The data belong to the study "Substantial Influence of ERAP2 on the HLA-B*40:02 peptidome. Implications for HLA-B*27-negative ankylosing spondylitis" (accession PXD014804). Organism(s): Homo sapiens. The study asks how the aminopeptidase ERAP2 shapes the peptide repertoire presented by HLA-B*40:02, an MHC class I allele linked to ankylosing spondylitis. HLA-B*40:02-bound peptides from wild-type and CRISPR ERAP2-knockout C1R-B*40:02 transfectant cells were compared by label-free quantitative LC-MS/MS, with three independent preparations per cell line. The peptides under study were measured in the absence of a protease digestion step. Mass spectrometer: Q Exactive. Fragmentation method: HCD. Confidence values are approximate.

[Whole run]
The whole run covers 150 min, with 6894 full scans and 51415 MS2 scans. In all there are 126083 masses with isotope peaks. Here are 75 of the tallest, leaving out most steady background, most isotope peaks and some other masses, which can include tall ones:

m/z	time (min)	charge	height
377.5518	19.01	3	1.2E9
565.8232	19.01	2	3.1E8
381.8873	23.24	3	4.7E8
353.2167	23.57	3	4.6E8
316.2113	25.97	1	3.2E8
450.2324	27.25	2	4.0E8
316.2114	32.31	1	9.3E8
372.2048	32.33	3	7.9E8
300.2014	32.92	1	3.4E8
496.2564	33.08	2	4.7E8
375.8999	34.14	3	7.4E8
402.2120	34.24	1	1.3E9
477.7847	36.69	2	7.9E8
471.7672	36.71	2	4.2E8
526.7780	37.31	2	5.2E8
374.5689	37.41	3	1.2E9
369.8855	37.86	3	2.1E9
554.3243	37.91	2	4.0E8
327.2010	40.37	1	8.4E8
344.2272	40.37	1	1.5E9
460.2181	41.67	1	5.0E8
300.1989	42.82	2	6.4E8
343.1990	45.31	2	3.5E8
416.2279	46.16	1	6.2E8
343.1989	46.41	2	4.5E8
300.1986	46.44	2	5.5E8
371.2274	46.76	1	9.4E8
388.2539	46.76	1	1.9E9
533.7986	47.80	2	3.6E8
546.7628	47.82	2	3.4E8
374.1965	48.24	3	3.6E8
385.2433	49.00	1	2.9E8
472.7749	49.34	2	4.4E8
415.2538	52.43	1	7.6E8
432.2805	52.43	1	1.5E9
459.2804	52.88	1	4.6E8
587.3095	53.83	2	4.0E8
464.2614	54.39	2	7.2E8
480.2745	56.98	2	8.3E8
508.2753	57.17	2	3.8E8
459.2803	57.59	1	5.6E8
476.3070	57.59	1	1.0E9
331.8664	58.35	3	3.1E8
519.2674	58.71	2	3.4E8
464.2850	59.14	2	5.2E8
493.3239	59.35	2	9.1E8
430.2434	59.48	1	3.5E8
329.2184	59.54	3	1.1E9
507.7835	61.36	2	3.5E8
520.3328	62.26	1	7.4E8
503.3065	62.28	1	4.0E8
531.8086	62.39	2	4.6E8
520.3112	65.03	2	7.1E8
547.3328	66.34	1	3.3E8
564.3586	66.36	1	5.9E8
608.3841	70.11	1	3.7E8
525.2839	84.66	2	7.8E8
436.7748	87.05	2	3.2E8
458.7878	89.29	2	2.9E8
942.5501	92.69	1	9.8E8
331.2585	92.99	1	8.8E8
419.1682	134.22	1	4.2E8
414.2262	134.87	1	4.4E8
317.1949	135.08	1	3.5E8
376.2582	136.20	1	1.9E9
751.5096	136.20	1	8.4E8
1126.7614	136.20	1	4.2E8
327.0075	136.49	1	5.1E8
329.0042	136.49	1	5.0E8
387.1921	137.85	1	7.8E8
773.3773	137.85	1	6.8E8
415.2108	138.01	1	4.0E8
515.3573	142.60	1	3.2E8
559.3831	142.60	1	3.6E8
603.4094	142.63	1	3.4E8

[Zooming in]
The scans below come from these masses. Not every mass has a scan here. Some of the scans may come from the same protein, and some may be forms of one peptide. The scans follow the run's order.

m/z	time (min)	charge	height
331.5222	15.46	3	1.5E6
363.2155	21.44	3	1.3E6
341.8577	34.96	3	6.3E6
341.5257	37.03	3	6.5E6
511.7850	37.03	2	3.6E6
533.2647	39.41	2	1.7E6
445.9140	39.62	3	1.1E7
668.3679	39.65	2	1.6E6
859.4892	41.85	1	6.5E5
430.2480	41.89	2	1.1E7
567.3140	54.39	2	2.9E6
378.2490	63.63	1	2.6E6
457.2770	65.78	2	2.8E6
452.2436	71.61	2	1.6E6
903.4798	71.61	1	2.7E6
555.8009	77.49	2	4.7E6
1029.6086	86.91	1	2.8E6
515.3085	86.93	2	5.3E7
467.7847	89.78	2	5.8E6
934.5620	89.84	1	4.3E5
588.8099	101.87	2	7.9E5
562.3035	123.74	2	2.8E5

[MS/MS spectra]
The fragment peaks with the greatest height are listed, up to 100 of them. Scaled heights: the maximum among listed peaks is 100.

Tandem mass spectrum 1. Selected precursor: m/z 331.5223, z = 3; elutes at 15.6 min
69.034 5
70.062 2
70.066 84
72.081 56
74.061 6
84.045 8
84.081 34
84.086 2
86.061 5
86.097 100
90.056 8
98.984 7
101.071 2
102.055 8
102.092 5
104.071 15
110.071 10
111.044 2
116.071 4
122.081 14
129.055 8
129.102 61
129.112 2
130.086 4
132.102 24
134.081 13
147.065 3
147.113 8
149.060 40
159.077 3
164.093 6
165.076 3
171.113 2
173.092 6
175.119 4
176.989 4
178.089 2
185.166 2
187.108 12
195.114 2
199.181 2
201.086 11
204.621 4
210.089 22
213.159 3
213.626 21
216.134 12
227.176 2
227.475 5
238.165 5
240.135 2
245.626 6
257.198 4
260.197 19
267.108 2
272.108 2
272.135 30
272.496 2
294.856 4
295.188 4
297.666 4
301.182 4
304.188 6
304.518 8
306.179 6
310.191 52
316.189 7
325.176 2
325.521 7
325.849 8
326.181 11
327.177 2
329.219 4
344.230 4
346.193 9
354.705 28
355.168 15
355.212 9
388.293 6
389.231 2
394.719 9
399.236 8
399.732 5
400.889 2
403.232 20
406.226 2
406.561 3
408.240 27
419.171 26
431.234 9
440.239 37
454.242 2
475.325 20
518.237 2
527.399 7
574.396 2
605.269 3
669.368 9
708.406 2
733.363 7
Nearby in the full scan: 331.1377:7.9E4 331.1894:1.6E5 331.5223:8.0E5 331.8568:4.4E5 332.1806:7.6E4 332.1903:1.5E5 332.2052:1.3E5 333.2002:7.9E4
Peak labels: 72.081 Imm-V, 84.081 Imm-K-NH3, 86.097 Imm-L/I, 129.112 a1, 132.102 y1, 201.086 b3-H2O++, 210.089 b3++, 238.165 y4++, 260.197 y2, 272.135 b2, 310.191 precursor-CH4SO+++, 325.521 precursor-H2O+++, 325.849 precursor-NH3+++, 344.230 SKK internal, 388.293 y3, 419.171 b3, 431.234 b7++, 454.242 b4-CH4SO, 475.325 y4, 518.237 b4, 574.396 y5, 605.269 b5, 669.368 b6-CH4SO, 733.363 b6
Rank 1: RDM(ox)VSKKL (0.99)

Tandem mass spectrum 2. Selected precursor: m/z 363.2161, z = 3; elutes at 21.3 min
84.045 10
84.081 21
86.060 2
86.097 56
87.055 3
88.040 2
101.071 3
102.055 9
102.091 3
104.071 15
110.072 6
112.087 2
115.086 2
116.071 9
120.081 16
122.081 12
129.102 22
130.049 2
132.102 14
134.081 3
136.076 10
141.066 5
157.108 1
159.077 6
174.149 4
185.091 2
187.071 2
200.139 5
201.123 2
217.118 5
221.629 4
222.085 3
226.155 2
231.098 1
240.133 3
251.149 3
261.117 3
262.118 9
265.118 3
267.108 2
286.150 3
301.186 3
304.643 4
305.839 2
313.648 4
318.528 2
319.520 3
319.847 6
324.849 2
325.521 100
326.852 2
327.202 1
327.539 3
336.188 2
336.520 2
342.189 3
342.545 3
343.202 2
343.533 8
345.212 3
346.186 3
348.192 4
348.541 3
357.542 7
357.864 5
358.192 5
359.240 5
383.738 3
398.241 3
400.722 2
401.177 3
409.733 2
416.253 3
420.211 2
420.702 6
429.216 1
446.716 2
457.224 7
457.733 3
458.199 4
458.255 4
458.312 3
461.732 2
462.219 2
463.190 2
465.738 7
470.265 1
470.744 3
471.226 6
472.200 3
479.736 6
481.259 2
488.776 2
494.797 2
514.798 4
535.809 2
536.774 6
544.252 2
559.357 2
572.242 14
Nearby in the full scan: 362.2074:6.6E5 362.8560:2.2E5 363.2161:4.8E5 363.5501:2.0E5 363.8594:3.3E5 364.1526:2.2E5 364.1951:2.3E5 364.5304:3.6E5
Peak labels: 84.045 Imm-E-H2O, 86.097 Imm-L/I, 102.055 Imm-E, 112.087 Imm-R-NH3, 132.102 y1, 221.629 b3++, 286.150 b2, 357.542 precursor-NH3+++, 359.240 y3, 400.722 b7++, 458.312 y4, 470.265 b8-NH3++, 559.357 y5
Rank 1: RERSTVARI (0.99)

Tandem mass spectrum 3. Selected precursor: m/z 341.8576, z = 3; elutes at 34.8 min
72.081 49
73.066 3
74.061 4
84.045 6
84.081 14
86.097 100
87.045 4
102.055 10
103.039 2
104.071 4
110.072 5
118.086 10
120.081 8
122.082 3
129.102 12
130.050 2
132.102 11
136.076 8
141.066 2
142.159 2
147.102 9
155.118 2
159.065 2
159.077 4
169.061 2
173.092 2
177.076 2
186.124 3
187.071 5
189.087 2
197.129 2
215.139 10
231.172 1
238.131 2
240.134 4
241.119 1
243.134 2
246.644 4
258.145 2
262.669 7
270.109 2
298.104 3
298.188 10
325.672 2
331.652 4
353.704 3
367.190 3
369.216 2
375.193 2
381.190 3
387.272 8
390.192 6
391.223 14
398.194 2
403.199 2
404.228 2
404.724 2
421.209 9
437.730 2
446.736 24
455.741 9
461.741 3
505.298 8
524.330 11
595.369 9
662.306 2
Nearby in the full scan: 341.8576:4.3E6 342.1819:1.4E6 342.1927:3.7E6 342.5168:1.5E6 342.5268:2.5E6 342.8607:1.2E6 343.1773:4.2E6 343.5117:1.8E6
Peak labels: 72.081 Imm-V, 84.045 Imm-E-H2O, 86.097 Imm-L/I, 102.055 Imm-E, 110.072 Imm-H, 132.102 y1, 159.077 EG-CO internal, 169.061 EG-H2O internal, 187.071 EG internal, 215.139 a2, 231.172 y2, 243.134 b2, 262.669 y4++, 298.188 y5++, 353.704 y6-H2O++, 387.272 y3, 391.223 y7++, 437.730 b8-H2O++, 446.736 b8++, 455.741 y8++, 524.330 y4, 595.369 y5
Rank 1: LEGEAHRVL (0.99)

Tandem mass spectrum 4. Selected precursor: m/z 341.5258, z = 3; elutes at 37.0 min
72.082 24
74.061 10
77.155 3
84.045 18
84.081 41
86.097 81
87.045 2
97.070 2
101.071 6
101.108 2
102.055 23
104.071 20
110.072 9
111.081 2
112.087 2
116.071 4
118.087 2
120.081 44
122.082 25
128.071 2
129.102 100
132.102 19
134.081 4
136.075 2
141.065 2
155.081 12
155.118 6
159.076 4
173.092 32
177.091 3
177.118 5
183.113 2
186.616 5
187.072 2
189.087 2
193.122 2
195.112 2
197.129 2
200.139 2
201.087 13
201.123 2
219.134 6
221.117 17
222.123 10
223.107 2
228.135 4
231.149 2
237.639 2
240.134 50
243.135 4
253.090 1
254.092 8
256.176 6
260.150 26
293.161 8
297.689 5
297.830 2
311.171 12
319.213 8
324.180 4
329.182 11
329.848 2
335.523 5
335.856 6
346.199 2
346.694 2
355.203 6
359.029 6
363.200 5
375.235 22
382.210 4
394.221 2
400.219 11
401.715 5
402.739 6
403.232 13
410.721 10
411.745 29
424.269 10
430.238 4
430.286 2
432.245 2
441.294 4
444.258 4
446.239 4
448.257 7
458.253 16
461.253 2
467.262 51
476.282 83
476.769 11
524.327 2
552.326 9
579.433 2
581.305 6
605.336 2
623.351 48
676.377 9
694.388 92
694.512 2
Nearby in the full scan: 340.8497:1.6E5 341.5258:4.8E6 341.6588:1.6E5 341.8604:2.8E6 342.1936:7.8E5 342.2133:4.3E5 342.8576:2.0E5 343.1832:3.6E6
Peak labels: 74.061 Imm-T, 84.045 Imm-E-H2O, 84.081 Imm-K-NH3, 86.097 Imm-L/I, 101.108 Imm-K, 102.055 Imm-E, 112.087 Imm-R-NH3, 120.081 Imm-F, 132.102 y1, 173.092 a2, 200.139 KA internal, 201.087 b2, 201.123 y2-H2O, 219.134 y2, 311.171 b3-H2O, 329.182 b3, 335.523 precursor-H2O+++, 335.856 precursor-H2O+++ isotope, 375.235 y3, 382.210 b4-H2O, 400.219 b4, 402.739 y7-H2O++, 403.232 y7-NH3++, 411.745 y7++, 446.239 b8++, 448.257 KAFT internal, 467.262 y8-H2O++, 476.282 y4, 605.336 y5-H2O, 623.351 y5, 676.377 y6-H2O, 694.388 y6
Rank 1: AEKAFTRSI (0.99)

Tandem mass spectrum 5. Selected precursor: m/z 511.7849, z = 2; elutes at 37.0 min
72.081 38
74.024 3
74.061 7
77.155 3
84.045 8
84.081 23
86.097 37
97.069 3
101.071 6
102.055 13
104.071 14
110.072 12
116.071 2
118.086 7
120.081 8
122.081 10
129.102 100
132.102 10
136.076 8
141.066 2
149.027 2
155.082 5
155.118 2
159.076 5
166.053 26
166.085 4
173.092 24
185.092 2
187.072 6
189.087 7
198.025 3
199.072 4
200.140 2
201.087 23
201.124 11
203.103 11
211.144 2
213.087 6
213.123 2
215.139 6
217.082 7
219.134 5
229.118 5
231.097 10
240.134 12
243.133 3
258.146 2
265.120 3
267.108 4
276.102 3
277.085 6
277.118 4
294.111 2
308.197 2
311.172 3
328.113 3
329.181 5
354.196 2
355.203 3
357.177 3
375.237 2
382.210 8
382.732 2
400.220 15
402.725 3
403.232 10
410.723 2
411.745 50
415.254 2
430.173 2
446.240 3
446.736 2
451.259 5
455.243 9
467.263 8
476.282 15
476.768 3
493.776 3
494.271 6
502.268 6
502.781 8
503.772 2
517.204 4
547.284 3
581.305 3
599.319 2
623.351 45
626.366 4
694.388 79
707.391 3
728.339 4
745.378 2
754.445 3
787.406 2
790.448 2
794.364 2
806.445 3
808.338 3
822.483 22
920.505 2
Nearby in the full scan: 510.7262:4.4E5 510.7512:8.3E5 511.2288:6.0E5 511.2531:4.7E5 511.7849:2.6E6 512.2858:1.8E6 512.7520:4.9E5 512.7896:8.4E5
Same neutral mass as scan 4, in a different charge state and at about the same time. The peaks in common include that scan's b8++, y1, y2, y3, y4, y5, y6 and y7++.
Peak labels: 74.061 Imm-T, 84.045 Imm-E-H2O, 84.081 Imm-K-NH3, 86.097 Imm-L/I, 102.055 Imm-E, 120.081 Imm-F, 132.102 y1, 173.092 a2, 200.140 KA internal, 201.087 b2, 201.124 y2-H2O, 219.134 y2, 240.134 EK-H2O internal, 258.146 EK internal, 311.172 b3-H2O, 329.181 b3, 375.237 y3, 382.210 b4-H2O, 400.220 b4, 402.725 b7++, 403.232 y7-NH3++, 411.745 y7++, 446.240 b8++, 467.263 y8-H2O++, 476.282 y4, 502.781 precursor-H2O++, 547.284 b5, 623.351 y5, 694.388 y6, 787.406 b7-NH3, 822.483 y7
Rank 1: AEKAFTRSI (0.99)

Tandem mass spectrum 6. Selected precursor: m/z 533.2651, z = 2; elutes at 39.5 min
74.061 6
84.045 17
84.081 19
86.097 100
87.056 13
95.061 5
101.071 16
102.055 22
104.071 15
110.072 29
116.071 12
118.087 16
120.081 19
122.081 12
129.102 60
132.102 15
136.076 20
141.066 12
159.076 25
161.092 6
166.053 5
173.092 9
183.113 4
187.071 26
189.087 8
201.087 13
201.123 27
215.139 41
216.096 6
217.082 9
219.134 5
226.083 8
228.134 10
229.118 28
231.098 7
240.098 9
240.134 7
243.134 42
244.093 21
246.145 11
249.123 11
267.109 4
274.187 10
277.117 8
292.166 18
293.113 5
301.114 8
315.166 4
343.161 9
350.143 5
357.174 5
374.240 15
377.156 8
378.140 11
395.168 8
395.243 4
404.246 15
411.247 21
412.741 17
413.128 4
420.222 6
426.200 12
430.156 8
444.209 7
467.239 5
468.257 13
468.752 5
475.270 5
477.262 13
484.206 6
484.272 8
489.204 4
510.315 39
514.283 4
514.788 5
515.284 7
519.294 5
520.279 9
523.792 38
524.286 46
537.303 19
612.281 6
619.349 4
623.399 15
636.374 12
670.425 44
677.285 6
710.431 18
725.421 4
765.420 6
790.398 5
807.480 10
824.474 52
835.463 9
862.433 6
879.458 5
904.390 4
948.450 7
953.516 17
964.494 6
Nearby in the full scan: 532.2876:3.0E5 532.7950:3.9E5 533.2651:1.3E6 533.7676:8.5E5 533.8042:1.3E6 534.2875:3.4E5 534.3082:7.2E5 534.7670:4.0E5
Peak labels: 84.045 Imm-E-H2O, 84.081 Imm-K-NH3, 87.056 Imm-N, 101.071 Imm-Q, 102.055 Imm-E, 118.087 y1, 136.076 Imm-Y, 159.076 a2, 187.071 b2, 228.134 y2-H2O, 229.118 y2-NH3, 246.145 y2, 301.114 b3, 374.240 y3, 413.128 b4-NH3, 430.156 b4, 519.294 y4-H2O, 520.279 y4-NH3, 537.303 y4, 619.349 y5-NH3, 636.374 y5, 765.420 y6, 862.433 y7-NH3, 879.458 y7, 948.450 b8
Rank 1: GENEVYKQV (0.99)
Probably co-isolated: IENSIVHRV (2+, m/z 533.80): 243.134 b2, 274.187 y2, 357.174 b3, 411.247 y3, 444.209 b4, 510.315 y4, 623.399 y5, 710.431 y6, 824.474 y7, 953.516 y8

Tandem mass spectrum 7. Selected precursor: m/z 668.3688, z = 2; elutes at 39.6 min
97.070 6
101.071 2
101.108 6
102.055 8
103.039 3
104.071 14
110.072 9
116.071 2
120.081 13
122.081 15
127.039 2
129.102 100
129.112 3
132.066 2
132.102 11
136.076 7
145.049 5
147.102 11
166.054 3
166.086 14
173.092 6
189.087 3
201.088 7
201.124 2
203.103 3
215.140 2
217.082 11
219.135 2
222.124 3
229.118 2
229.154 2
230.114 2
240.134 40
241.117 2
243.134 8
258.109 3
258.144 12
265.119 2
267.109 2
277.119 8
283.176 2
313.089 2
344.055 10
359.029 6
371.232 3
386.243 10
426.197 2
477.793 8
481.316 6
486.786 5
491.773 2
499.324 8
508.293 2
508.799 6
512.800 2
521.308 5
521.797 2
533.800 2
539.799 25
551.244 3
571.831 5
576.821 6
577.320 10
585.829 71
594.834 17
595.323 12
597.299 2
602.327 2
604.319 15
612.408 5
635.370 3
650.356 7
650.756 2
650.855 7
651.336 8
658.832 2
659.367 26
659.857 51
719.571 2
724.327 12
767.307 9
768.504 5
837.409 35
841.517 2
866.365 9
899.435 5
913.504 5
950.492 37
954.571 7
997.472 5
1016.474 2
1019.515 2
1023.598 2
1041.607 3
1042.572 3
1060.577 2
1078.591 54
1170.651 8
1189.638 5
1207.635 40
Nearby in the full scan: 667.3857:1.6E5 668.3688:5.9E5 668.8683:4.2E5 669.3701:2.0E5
Peak labels: 101.108 a1, 102.055 Imm-E, 120.081 Imm-F, 129.112 Imm-R, 166.086 y1, 189.087 ES-CO internal, 217.082 ES internal, 240.134 b2-H2O, 241.117 b2-NH3, 258.144 b2, 277.119 y2-H2O, 371.232 EKL internal, 386.243 b3, 477.793 b8++, 481.316 b4-H2O, 499.324 b4, 521.308 b9++, 539.799 y9++, 576.821 b10-H2O++, 577.320 b10-NH3++, 585.829 b10++, 604.319 y10++, 612.408 b5, 659.367 precursor-H2O++, 659.857 precursor-NH3++, 724.327 y6, 768.504 b6, 837.409 y7, 950.492 y8, 954.571 b8, 1023.598 b9-H2O, 1041.607 b9, 1060.577 y9-H2O, 1078.591 y9, 1170.651 b10, 1207.635 y10
Rank 1: KEKLIRGESEF (0.99)

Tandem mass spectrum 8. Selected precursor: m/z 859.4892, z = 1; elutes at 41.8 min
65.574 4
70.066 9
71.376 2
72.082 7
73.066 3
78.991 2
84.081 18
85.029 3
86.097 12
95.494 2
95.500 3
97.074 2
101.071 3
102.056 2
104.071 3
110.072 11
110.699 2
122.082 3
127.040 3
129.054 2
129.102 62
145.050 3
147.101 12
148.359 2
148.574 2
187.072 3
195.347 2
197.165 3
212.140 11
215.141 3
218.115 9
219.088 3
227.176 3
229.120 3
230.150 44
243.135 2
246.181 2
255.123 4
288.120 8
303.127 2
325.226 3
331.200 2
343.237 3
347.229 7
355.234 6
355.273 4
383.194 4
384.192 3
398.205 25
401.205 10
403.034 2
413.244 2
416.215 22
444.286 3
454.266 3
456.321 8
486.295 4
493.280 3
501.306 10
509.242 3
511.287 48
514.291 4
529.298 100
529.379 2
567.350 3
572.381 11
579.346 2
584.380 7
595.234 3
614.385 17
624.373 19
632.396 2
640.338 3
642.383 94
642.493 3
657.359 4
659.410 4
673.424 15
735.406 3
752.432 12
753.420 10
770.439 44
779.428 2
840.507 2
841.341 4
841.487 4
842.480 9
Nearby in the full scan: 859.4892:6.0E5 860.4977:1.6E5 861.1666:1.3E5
Peak labels: 84.081 Imm-K-NH3, 86.097 Imm-L/I, 101.071 Imm-Q, 102.056 Imm-E, 187.072 b2, 212.140 TK-H2O internal, 218.115 y2, 227.176 LL internal, 230.150 TK internal, 288.120 b3, 325.226 TKL-H2O internal, 331.200 y3, 343.237 TKL internal, 355.234 LLQ internal, 355.273 KLL internal, 398.205 b4-H2O, 416.215 b4, 444.286 y4, 456.321 TKLL internal, 501.306 a5, 511.287 b5-H2O, 529.298 b5, 572.381 y5, 614.385 a6, 624.373 b6-H2O, 642.383 b6, 673.424 y6, 752.432 b7-H2O, 753.420 b7-NH3, 770.439 b7, 841.487 precursor-H2O
Rank 1: GETKLLQA (0.99)

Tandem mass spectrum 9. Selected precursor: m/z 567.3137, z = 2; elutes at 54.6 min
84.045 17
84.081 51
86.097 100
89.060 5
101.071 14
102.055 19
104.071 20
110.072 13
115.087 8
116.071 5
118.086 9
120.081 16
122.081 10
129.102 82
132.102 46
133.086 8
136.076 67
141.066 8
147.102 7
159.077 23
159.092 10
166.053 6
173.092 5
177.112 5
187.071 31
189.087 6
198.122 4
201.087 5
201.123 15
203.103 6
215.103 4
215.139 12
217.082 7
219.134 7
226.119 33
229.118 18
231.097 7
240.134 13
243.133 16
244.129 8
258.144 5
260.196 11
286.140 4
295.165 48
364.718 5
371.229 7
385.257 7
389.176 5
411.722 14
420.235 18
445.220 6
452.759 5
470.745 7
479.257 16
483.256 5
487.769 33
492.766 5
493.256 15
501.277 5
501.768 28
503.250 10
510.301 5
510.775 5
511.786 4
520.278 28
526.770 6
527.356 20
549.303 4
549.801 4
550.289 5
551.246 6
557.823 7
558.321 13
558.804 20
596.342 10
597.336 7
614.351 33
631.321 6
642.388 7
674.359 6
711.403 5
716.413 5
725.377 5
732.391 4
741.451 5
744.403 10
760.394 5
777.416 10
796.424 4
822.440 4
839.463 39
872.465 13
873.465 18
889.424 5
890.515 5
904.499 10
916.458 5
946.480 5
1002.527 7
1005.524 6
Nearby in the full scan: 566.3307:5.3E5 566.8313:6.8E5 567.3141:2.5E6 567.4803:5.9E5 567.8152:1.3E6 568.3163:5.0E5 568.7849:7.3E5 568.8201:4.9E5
Peak labels: 84.045 Imm-E-H2O, 84.081 Imm-K-NH3, 86.097 Imm-L/I, 101.071 Imm-Q, 102.055 Imm-E, 132.102 y1, 136.076 Imm-Y, 215.139 EL-CO internal, 226.119 b2-H2O, 240.134 KE-H2O internal, 243.133 EL internal, 244.129 b2, 258.144 KE internal, 295.165 y2, 371.229 KEL internal, 411.722 b7-NH3++, 420.235 b7++, 483.256 b4-H2O, 492.766 b8-H2O++, 493.256 b8-NH3++, 501.768 b8++, 503.250 y4-NH3, 520.278 y4, 558.804 precursor-NH3++, 596.342 b5-H2O, 614.351 b5, 711.403 b6, 822.440 b7-NH3, 839.463 b7, 873.465 y7-NH3, 1002.527 b8, 1005.524 y8
Rank 1: KDKELPQYL (0.99)

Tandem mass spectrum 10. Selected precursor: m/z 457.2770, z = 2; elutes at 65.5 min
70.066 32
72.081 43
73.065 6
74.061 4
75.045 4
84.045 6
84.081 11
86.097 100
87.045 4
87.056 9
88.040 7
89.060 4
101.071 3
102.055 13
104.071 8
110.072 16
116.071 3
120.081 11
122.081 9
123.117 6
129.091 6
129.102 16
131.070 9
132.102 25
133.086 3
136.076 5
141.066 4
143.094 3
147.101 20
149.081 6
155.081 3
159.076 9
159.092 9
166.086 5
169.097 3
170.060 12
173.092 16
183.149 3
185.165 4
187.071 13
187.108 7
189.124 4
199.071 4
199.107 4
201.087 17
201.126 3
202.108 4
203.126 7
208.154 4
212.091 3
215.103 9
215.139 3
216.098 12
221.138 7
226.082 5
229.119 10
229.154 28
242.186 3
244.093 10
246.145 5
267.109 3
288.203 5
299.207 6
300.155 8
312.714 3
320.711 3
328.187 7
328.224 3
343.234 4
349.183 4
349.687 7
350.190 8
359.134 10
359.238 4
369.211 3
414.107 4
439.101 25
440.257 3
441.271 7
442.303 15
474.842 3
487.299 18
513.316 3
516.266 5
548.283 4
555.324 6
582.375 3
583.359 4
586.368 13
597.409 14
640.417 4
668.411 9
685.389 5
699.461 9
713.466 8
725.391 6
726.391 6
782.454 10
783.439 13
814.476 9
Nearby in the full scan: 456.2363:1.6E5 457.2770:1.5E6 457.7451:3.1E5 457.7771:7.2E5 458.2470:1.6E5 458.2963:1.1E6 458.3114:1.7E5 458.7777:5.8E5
Peak labels: 72.081 Imm-V, 84.045 Imm-Q-NH3, 86.097 Imm-L/I, 88.040 Imm-D, 101.071 Imm-Q, 132.102 y1, 187.108 a2, 215.103 b2, 288.203 y2, 328.187 b3, 359.238 y3, 487.299 y4, 586.368 y5, 699.461 y6, 782.454 b7, 814.476 y7
Rank 1: VDLVQARL (0.99)

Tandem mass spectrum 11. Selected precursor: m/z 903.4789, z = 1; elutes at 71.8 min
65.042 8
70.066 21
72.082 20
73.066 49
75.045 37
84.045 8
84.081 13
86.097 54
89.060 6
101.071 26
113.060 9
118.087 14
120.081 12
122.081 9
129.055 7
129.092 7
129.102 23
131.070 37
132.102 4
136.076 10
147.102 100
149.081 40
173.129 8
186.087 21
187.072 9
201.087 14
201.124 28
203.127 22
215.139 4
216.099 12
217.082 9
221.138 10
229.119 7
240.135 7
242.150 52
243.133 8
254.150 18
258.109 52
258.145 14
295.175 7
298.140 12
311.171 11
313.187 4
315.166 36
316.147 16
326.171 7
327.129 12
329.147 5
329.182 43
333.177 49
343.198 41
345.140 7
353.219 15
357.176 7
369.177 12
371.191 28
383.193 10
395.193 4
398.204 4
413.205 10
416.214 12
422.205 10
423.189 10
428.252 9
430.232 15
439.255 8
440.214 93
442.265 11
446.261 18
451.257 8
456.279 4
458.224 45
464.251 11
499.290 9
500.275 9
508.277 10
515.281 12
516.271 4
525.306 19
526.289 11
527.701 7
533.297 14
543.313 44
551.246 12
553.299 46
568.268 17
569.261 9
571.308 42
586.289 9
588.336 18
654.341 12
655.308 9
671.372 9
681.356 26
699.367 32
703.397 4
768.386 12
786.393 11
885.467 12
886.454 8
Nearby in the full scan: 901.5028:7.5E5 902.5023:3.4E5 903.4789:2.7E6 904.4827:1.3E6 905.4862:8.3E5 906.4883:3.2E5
Peak labels: 72.082 Imm-V, 84.045 Imm-E-H2O, 86.097 Imm-L/I, 101.071 Imm-Q, 118.087 y1, 201.087 b2, 240.135 GLS-H2O internal, 258.109 b3, 258.145 GLS internal, 311.171 SLQ-H2O internal, 315.166 y3-H2O, 329.182 SLQ internal, 333.177 y3, 343.198 a4, 371.191 b4, 416.214 SLQS internal, 428.252 y4-H2O, 430.232 a5, 440.214 b5-H2O, 442.265 LSLQ internal, 446.261 y4, 458.224 b5, 515.281 y5-H2O, 516.271 y5-NH3, 533.297 y5, 543.313 a6, 553.299 b6-H2O, 571.308 b6, 671.372 a7, 681.356 b7-H2O, 699.367 b7, 703.397 y7, 768.386 b8-H2O, 786.393 b8, 885.467 precursor-H2O, 886.454 precursor-NH3
Rank 1: AEGLSLQSV (0.99)

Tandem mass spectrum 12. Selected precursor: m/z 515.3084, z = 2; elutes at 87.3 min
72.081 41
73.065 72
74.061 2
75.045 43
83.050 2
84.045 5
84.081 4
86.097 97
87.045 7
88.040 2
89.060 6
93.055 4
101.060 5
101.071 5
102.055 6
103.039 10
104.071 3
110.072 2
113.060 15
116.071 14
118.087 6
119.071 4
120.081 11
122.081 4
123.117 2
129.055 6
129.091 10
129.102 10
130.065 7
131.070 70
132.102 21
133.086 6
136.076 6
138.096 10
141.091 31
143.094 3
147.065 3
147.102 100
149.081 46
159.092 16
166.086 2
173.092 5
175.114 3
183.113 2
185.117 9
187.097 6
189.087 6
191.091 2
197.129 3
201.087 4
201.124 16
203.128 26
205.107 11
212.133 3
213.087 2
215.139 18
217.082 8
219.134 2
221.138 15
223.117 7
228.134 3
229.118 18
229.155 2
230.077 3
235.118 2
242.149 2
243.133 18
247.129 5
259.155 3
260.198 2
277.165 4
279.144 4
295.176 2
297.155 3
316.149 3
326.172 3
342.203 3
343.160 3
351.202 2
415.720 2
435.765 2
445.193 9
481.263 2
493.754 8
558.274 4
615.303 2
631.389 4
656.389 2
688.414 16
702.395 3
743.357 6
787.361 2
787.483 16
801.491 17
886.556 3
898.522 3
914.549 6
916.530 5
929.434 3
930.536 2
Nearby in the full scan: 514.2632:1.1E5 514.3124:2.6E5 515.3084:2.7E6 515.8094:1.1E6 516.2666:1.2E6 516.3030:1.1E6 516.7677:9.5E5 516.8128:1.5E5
Peak labels: 72.081 Imm-V, 84.045 Imm-E-H2O, 86.097 Imm-L/I, 102.055 Imm-E, 120.081 Imm-F, 132.102 y1, 215.139 a2, 243.133 b2, 342.203 b3, 631.389 y5, 688.414 y6, 702.395 b6, 787.483 y7, 898.522 b8, 916.530 y8
Rank 1: IEVGRFPVL (0.99)

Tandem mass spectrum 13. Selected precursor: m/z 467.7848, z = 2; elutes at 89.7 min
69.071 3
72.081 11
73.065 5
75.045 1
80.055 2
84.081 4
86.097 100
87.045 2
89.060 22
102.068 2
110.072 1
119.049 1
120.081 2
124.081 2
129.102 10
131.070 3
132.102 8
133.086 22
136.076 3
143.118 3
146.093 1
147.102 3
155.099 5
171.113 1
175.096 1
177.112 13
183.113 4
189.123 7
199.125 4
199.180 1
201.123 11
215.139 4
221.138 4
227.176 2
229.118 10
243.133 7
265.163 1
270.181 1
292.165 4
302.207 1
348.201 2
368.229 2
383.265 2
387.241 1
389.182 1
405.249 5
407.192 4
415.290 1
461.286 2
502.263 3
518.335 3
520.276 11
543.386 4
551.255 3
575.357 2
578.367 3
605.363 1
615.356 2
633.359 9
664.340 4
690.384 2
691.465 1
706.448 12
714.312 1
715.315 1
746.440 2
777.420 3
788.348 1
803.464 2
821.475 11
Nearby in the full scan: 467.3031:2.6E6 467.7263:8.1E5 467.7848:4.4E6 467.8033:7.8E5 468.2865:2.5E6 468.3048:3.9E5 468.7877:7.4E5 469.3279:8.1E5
Peak labels: 84.081 Imm-K-NH3, 86.097 Imm-L/I, 132.102 y1, 136.076 Imm-Y, 171.113 y2-H2O, 189.123 y2, 199.180 IL-CO internal, 201.123 a2, 227.176 IL internal, 229.118 b2, 292.165 YK internal, 302.207 y3, 405.249 YKI internal, 407.192 DYK internal, 415.290 y4, 502.263 b4-H2O, 518.335 YKIL internal, 520.276 b4, 543.386 y5, 605.363 a5, 633.359 b5, 706.448 y6, 746.440 b6, 803.464 b7, 821.475 y7
Rank 1: IDYKILGL (0.99)

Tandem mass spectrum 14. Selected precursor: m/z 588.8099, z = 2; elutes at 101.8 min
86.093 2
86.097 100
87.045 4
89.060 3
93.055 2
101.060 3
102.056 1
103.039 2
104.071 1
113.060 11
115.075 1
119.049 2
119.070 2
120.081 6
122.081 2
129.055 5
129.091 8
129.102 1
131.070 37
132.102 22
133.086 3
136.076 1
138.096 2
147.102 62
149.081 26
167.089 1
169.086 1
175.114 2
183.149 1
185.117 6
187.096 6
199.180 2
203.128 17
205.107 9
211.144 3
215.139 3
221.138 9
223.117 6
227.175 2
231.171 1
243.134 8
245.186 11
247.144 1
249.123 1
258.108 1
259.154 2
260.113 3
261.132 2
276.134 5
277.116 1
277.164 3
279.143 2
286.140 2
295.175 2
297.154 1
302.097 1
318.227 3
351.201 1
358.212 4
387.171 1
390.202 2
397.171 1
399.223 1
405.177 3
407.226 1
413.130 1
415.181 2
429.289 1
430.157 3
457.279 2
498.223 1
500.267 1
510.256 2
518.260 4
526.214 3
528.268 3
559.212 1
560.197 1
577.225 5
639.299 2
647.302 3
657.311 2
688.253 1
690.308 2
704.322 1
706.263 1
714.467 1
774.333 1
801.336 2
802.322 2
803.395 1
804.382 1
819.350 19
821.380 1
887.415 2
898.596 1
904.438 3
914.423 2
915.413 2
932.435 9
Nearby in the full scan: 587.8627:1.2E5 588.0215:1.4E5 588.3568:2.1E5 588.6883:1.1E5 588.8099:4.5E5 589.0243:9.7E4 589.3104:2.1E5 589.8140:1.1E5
Peak labels: 86.097 Imm-L/I, 102.056 Imm-E, 120.081 Imm-F, 132.102 y1, 215.139 a2, 227.175 y2-H2O, 243.134 b2, 245.186 y2, 286.140 GDI internal, 302.097 EGD internal, 390.202 b3, 399.223 GDII internal, 405.177 EFQ internal, 415.181 EGDI internal, 430.157 QEGD internal, 518.260 b4, 647.302 b5, 704.322 b6, 801.336 b7-H2O, 802.322 b7-NH3, 819.350 b7, 904.438 a8, 914.423 b8-H2O, 915.413 b8-NH3, 932.435 b8
Rank 1: LEFQEGDIIL (0.99)

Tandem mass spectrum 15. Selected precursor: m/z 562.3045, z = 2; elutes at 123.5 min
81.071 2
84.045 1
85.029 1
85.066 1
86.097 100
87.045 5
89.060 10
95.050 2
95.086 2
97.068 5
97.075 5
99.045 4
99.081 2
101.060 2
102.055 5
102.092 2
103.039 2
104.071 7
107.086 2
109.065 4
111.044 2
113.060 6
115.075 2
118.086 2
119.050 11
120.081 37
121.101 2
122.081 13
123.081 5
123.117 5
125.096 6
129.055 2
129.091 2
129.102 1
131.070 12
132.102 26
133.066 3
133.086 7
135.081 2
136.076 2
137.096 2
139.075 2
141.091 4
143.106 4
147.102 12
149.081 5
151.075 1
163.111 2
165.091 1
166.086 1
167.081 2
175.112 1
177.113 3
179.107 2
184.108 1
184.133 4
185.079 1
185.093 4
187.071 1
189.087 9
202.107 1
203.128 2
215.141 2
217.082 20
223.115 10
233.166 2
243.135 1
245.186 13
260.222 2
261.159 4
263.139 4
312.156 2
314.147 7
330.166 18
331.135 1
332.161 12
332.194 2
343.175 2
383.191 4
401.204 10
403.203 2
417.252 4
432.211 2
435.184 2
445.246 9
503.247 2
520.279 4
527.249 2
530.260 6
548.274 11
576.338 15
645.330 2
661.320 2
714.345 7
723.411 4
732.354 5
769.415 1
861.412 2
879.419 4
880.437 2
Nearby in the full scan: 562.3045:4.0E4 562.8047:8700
Peak labels: 84.045 Imm-E-H2O, 86.097 Imm-L/I, 102.055 Imm-E, 120.081 Imm-F, 132.102 y1, 167.081 PS-H2O internal, 185.093 PS internal, 189.087 a2, 215.141 EL-CO internal, 217.082 b2, 233.166 FL-CO internal, 243.135 EL internal, 245.186 y2, 261.159 FL internal, 312.156 b3-H2O, 314.147 FPS-H2O internal, 330.166 b3, 332.161 FPS internal, 332.194 LAF internal, 383.191 b4-H2O, 401.204 b4, 445.246 PSFL internal, 520.279 a5, 530.260 b5-H2O, 548.274 b5, 576.338 y5, 645.330 b6, 714.345 b7-H2O, 723.411 y6, 732.354 b7, 861.412 b8-H2O, 879.419 b8
Rank 1: SELAFPSFLL (0.99)

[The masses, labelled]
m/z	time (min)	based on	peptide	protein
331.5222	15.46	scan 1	RDM(ox)VSKKL	NCF2
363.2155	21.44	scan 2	RERSTVARI	UBXN4
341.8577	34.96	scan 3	LEGEAHRVL	NCF2
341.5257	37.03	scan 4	AEKAFTRSI	NCF2
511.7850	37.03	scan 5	AEKAFTRSI	NCF2
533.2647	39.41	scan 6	GENEVYKQV	DGAT2
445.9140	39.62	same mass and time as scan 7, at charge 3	KEKLIRGESEF	BUB1
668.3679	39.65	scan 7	KEKLIRGESEF	BUB1
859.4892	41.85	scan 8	GETKLLQA	CIITA
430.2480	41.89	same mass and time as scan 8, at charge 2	GETKLLQA	CIITA
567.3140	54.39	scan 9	KDKELPQYL	CIITA
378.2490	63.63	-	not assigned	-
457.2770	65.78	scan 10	VDLVQARL	CIITA
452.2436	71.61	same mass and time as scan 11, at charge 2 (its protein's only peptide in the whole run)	AEGLSLQSV	MPDU1 (rests on one peptide)
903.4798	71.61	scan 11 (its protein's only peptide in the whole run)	AEGLSLQSV	MPDU1 (rests on one peptide)
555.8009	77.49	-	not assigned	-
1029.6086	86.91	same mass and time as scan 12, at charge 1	IEVGRFPVL	QSOX1
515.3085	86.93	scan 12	IEVGRFPVL	QSOX1
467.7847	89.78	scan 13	IDYKILGL	NCF2
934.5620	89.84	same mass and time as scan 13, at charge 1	IDYKILGL	NCF2
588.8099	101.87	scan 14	LEFQEGDIIL	NCF2
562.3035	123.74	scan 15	SELAFPSFLL	CIITA

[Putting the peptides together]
- Scans 1, 3, 4, 5, 13 and 14: 5 peptides of Neutrophil cytosol factor 2 (NCF2, P19878). These scans cover residues 56-64, 107-114, 240-248, 376-383 and 476-485 of its 526 residues.
- Scans 8, 9, 10 and 15: 4 peptides of MHC class II transactivator (CIITA, P33076). These scans cover residues 363-370, 704-713, 729-737 and 903-910 of its 1130 residues.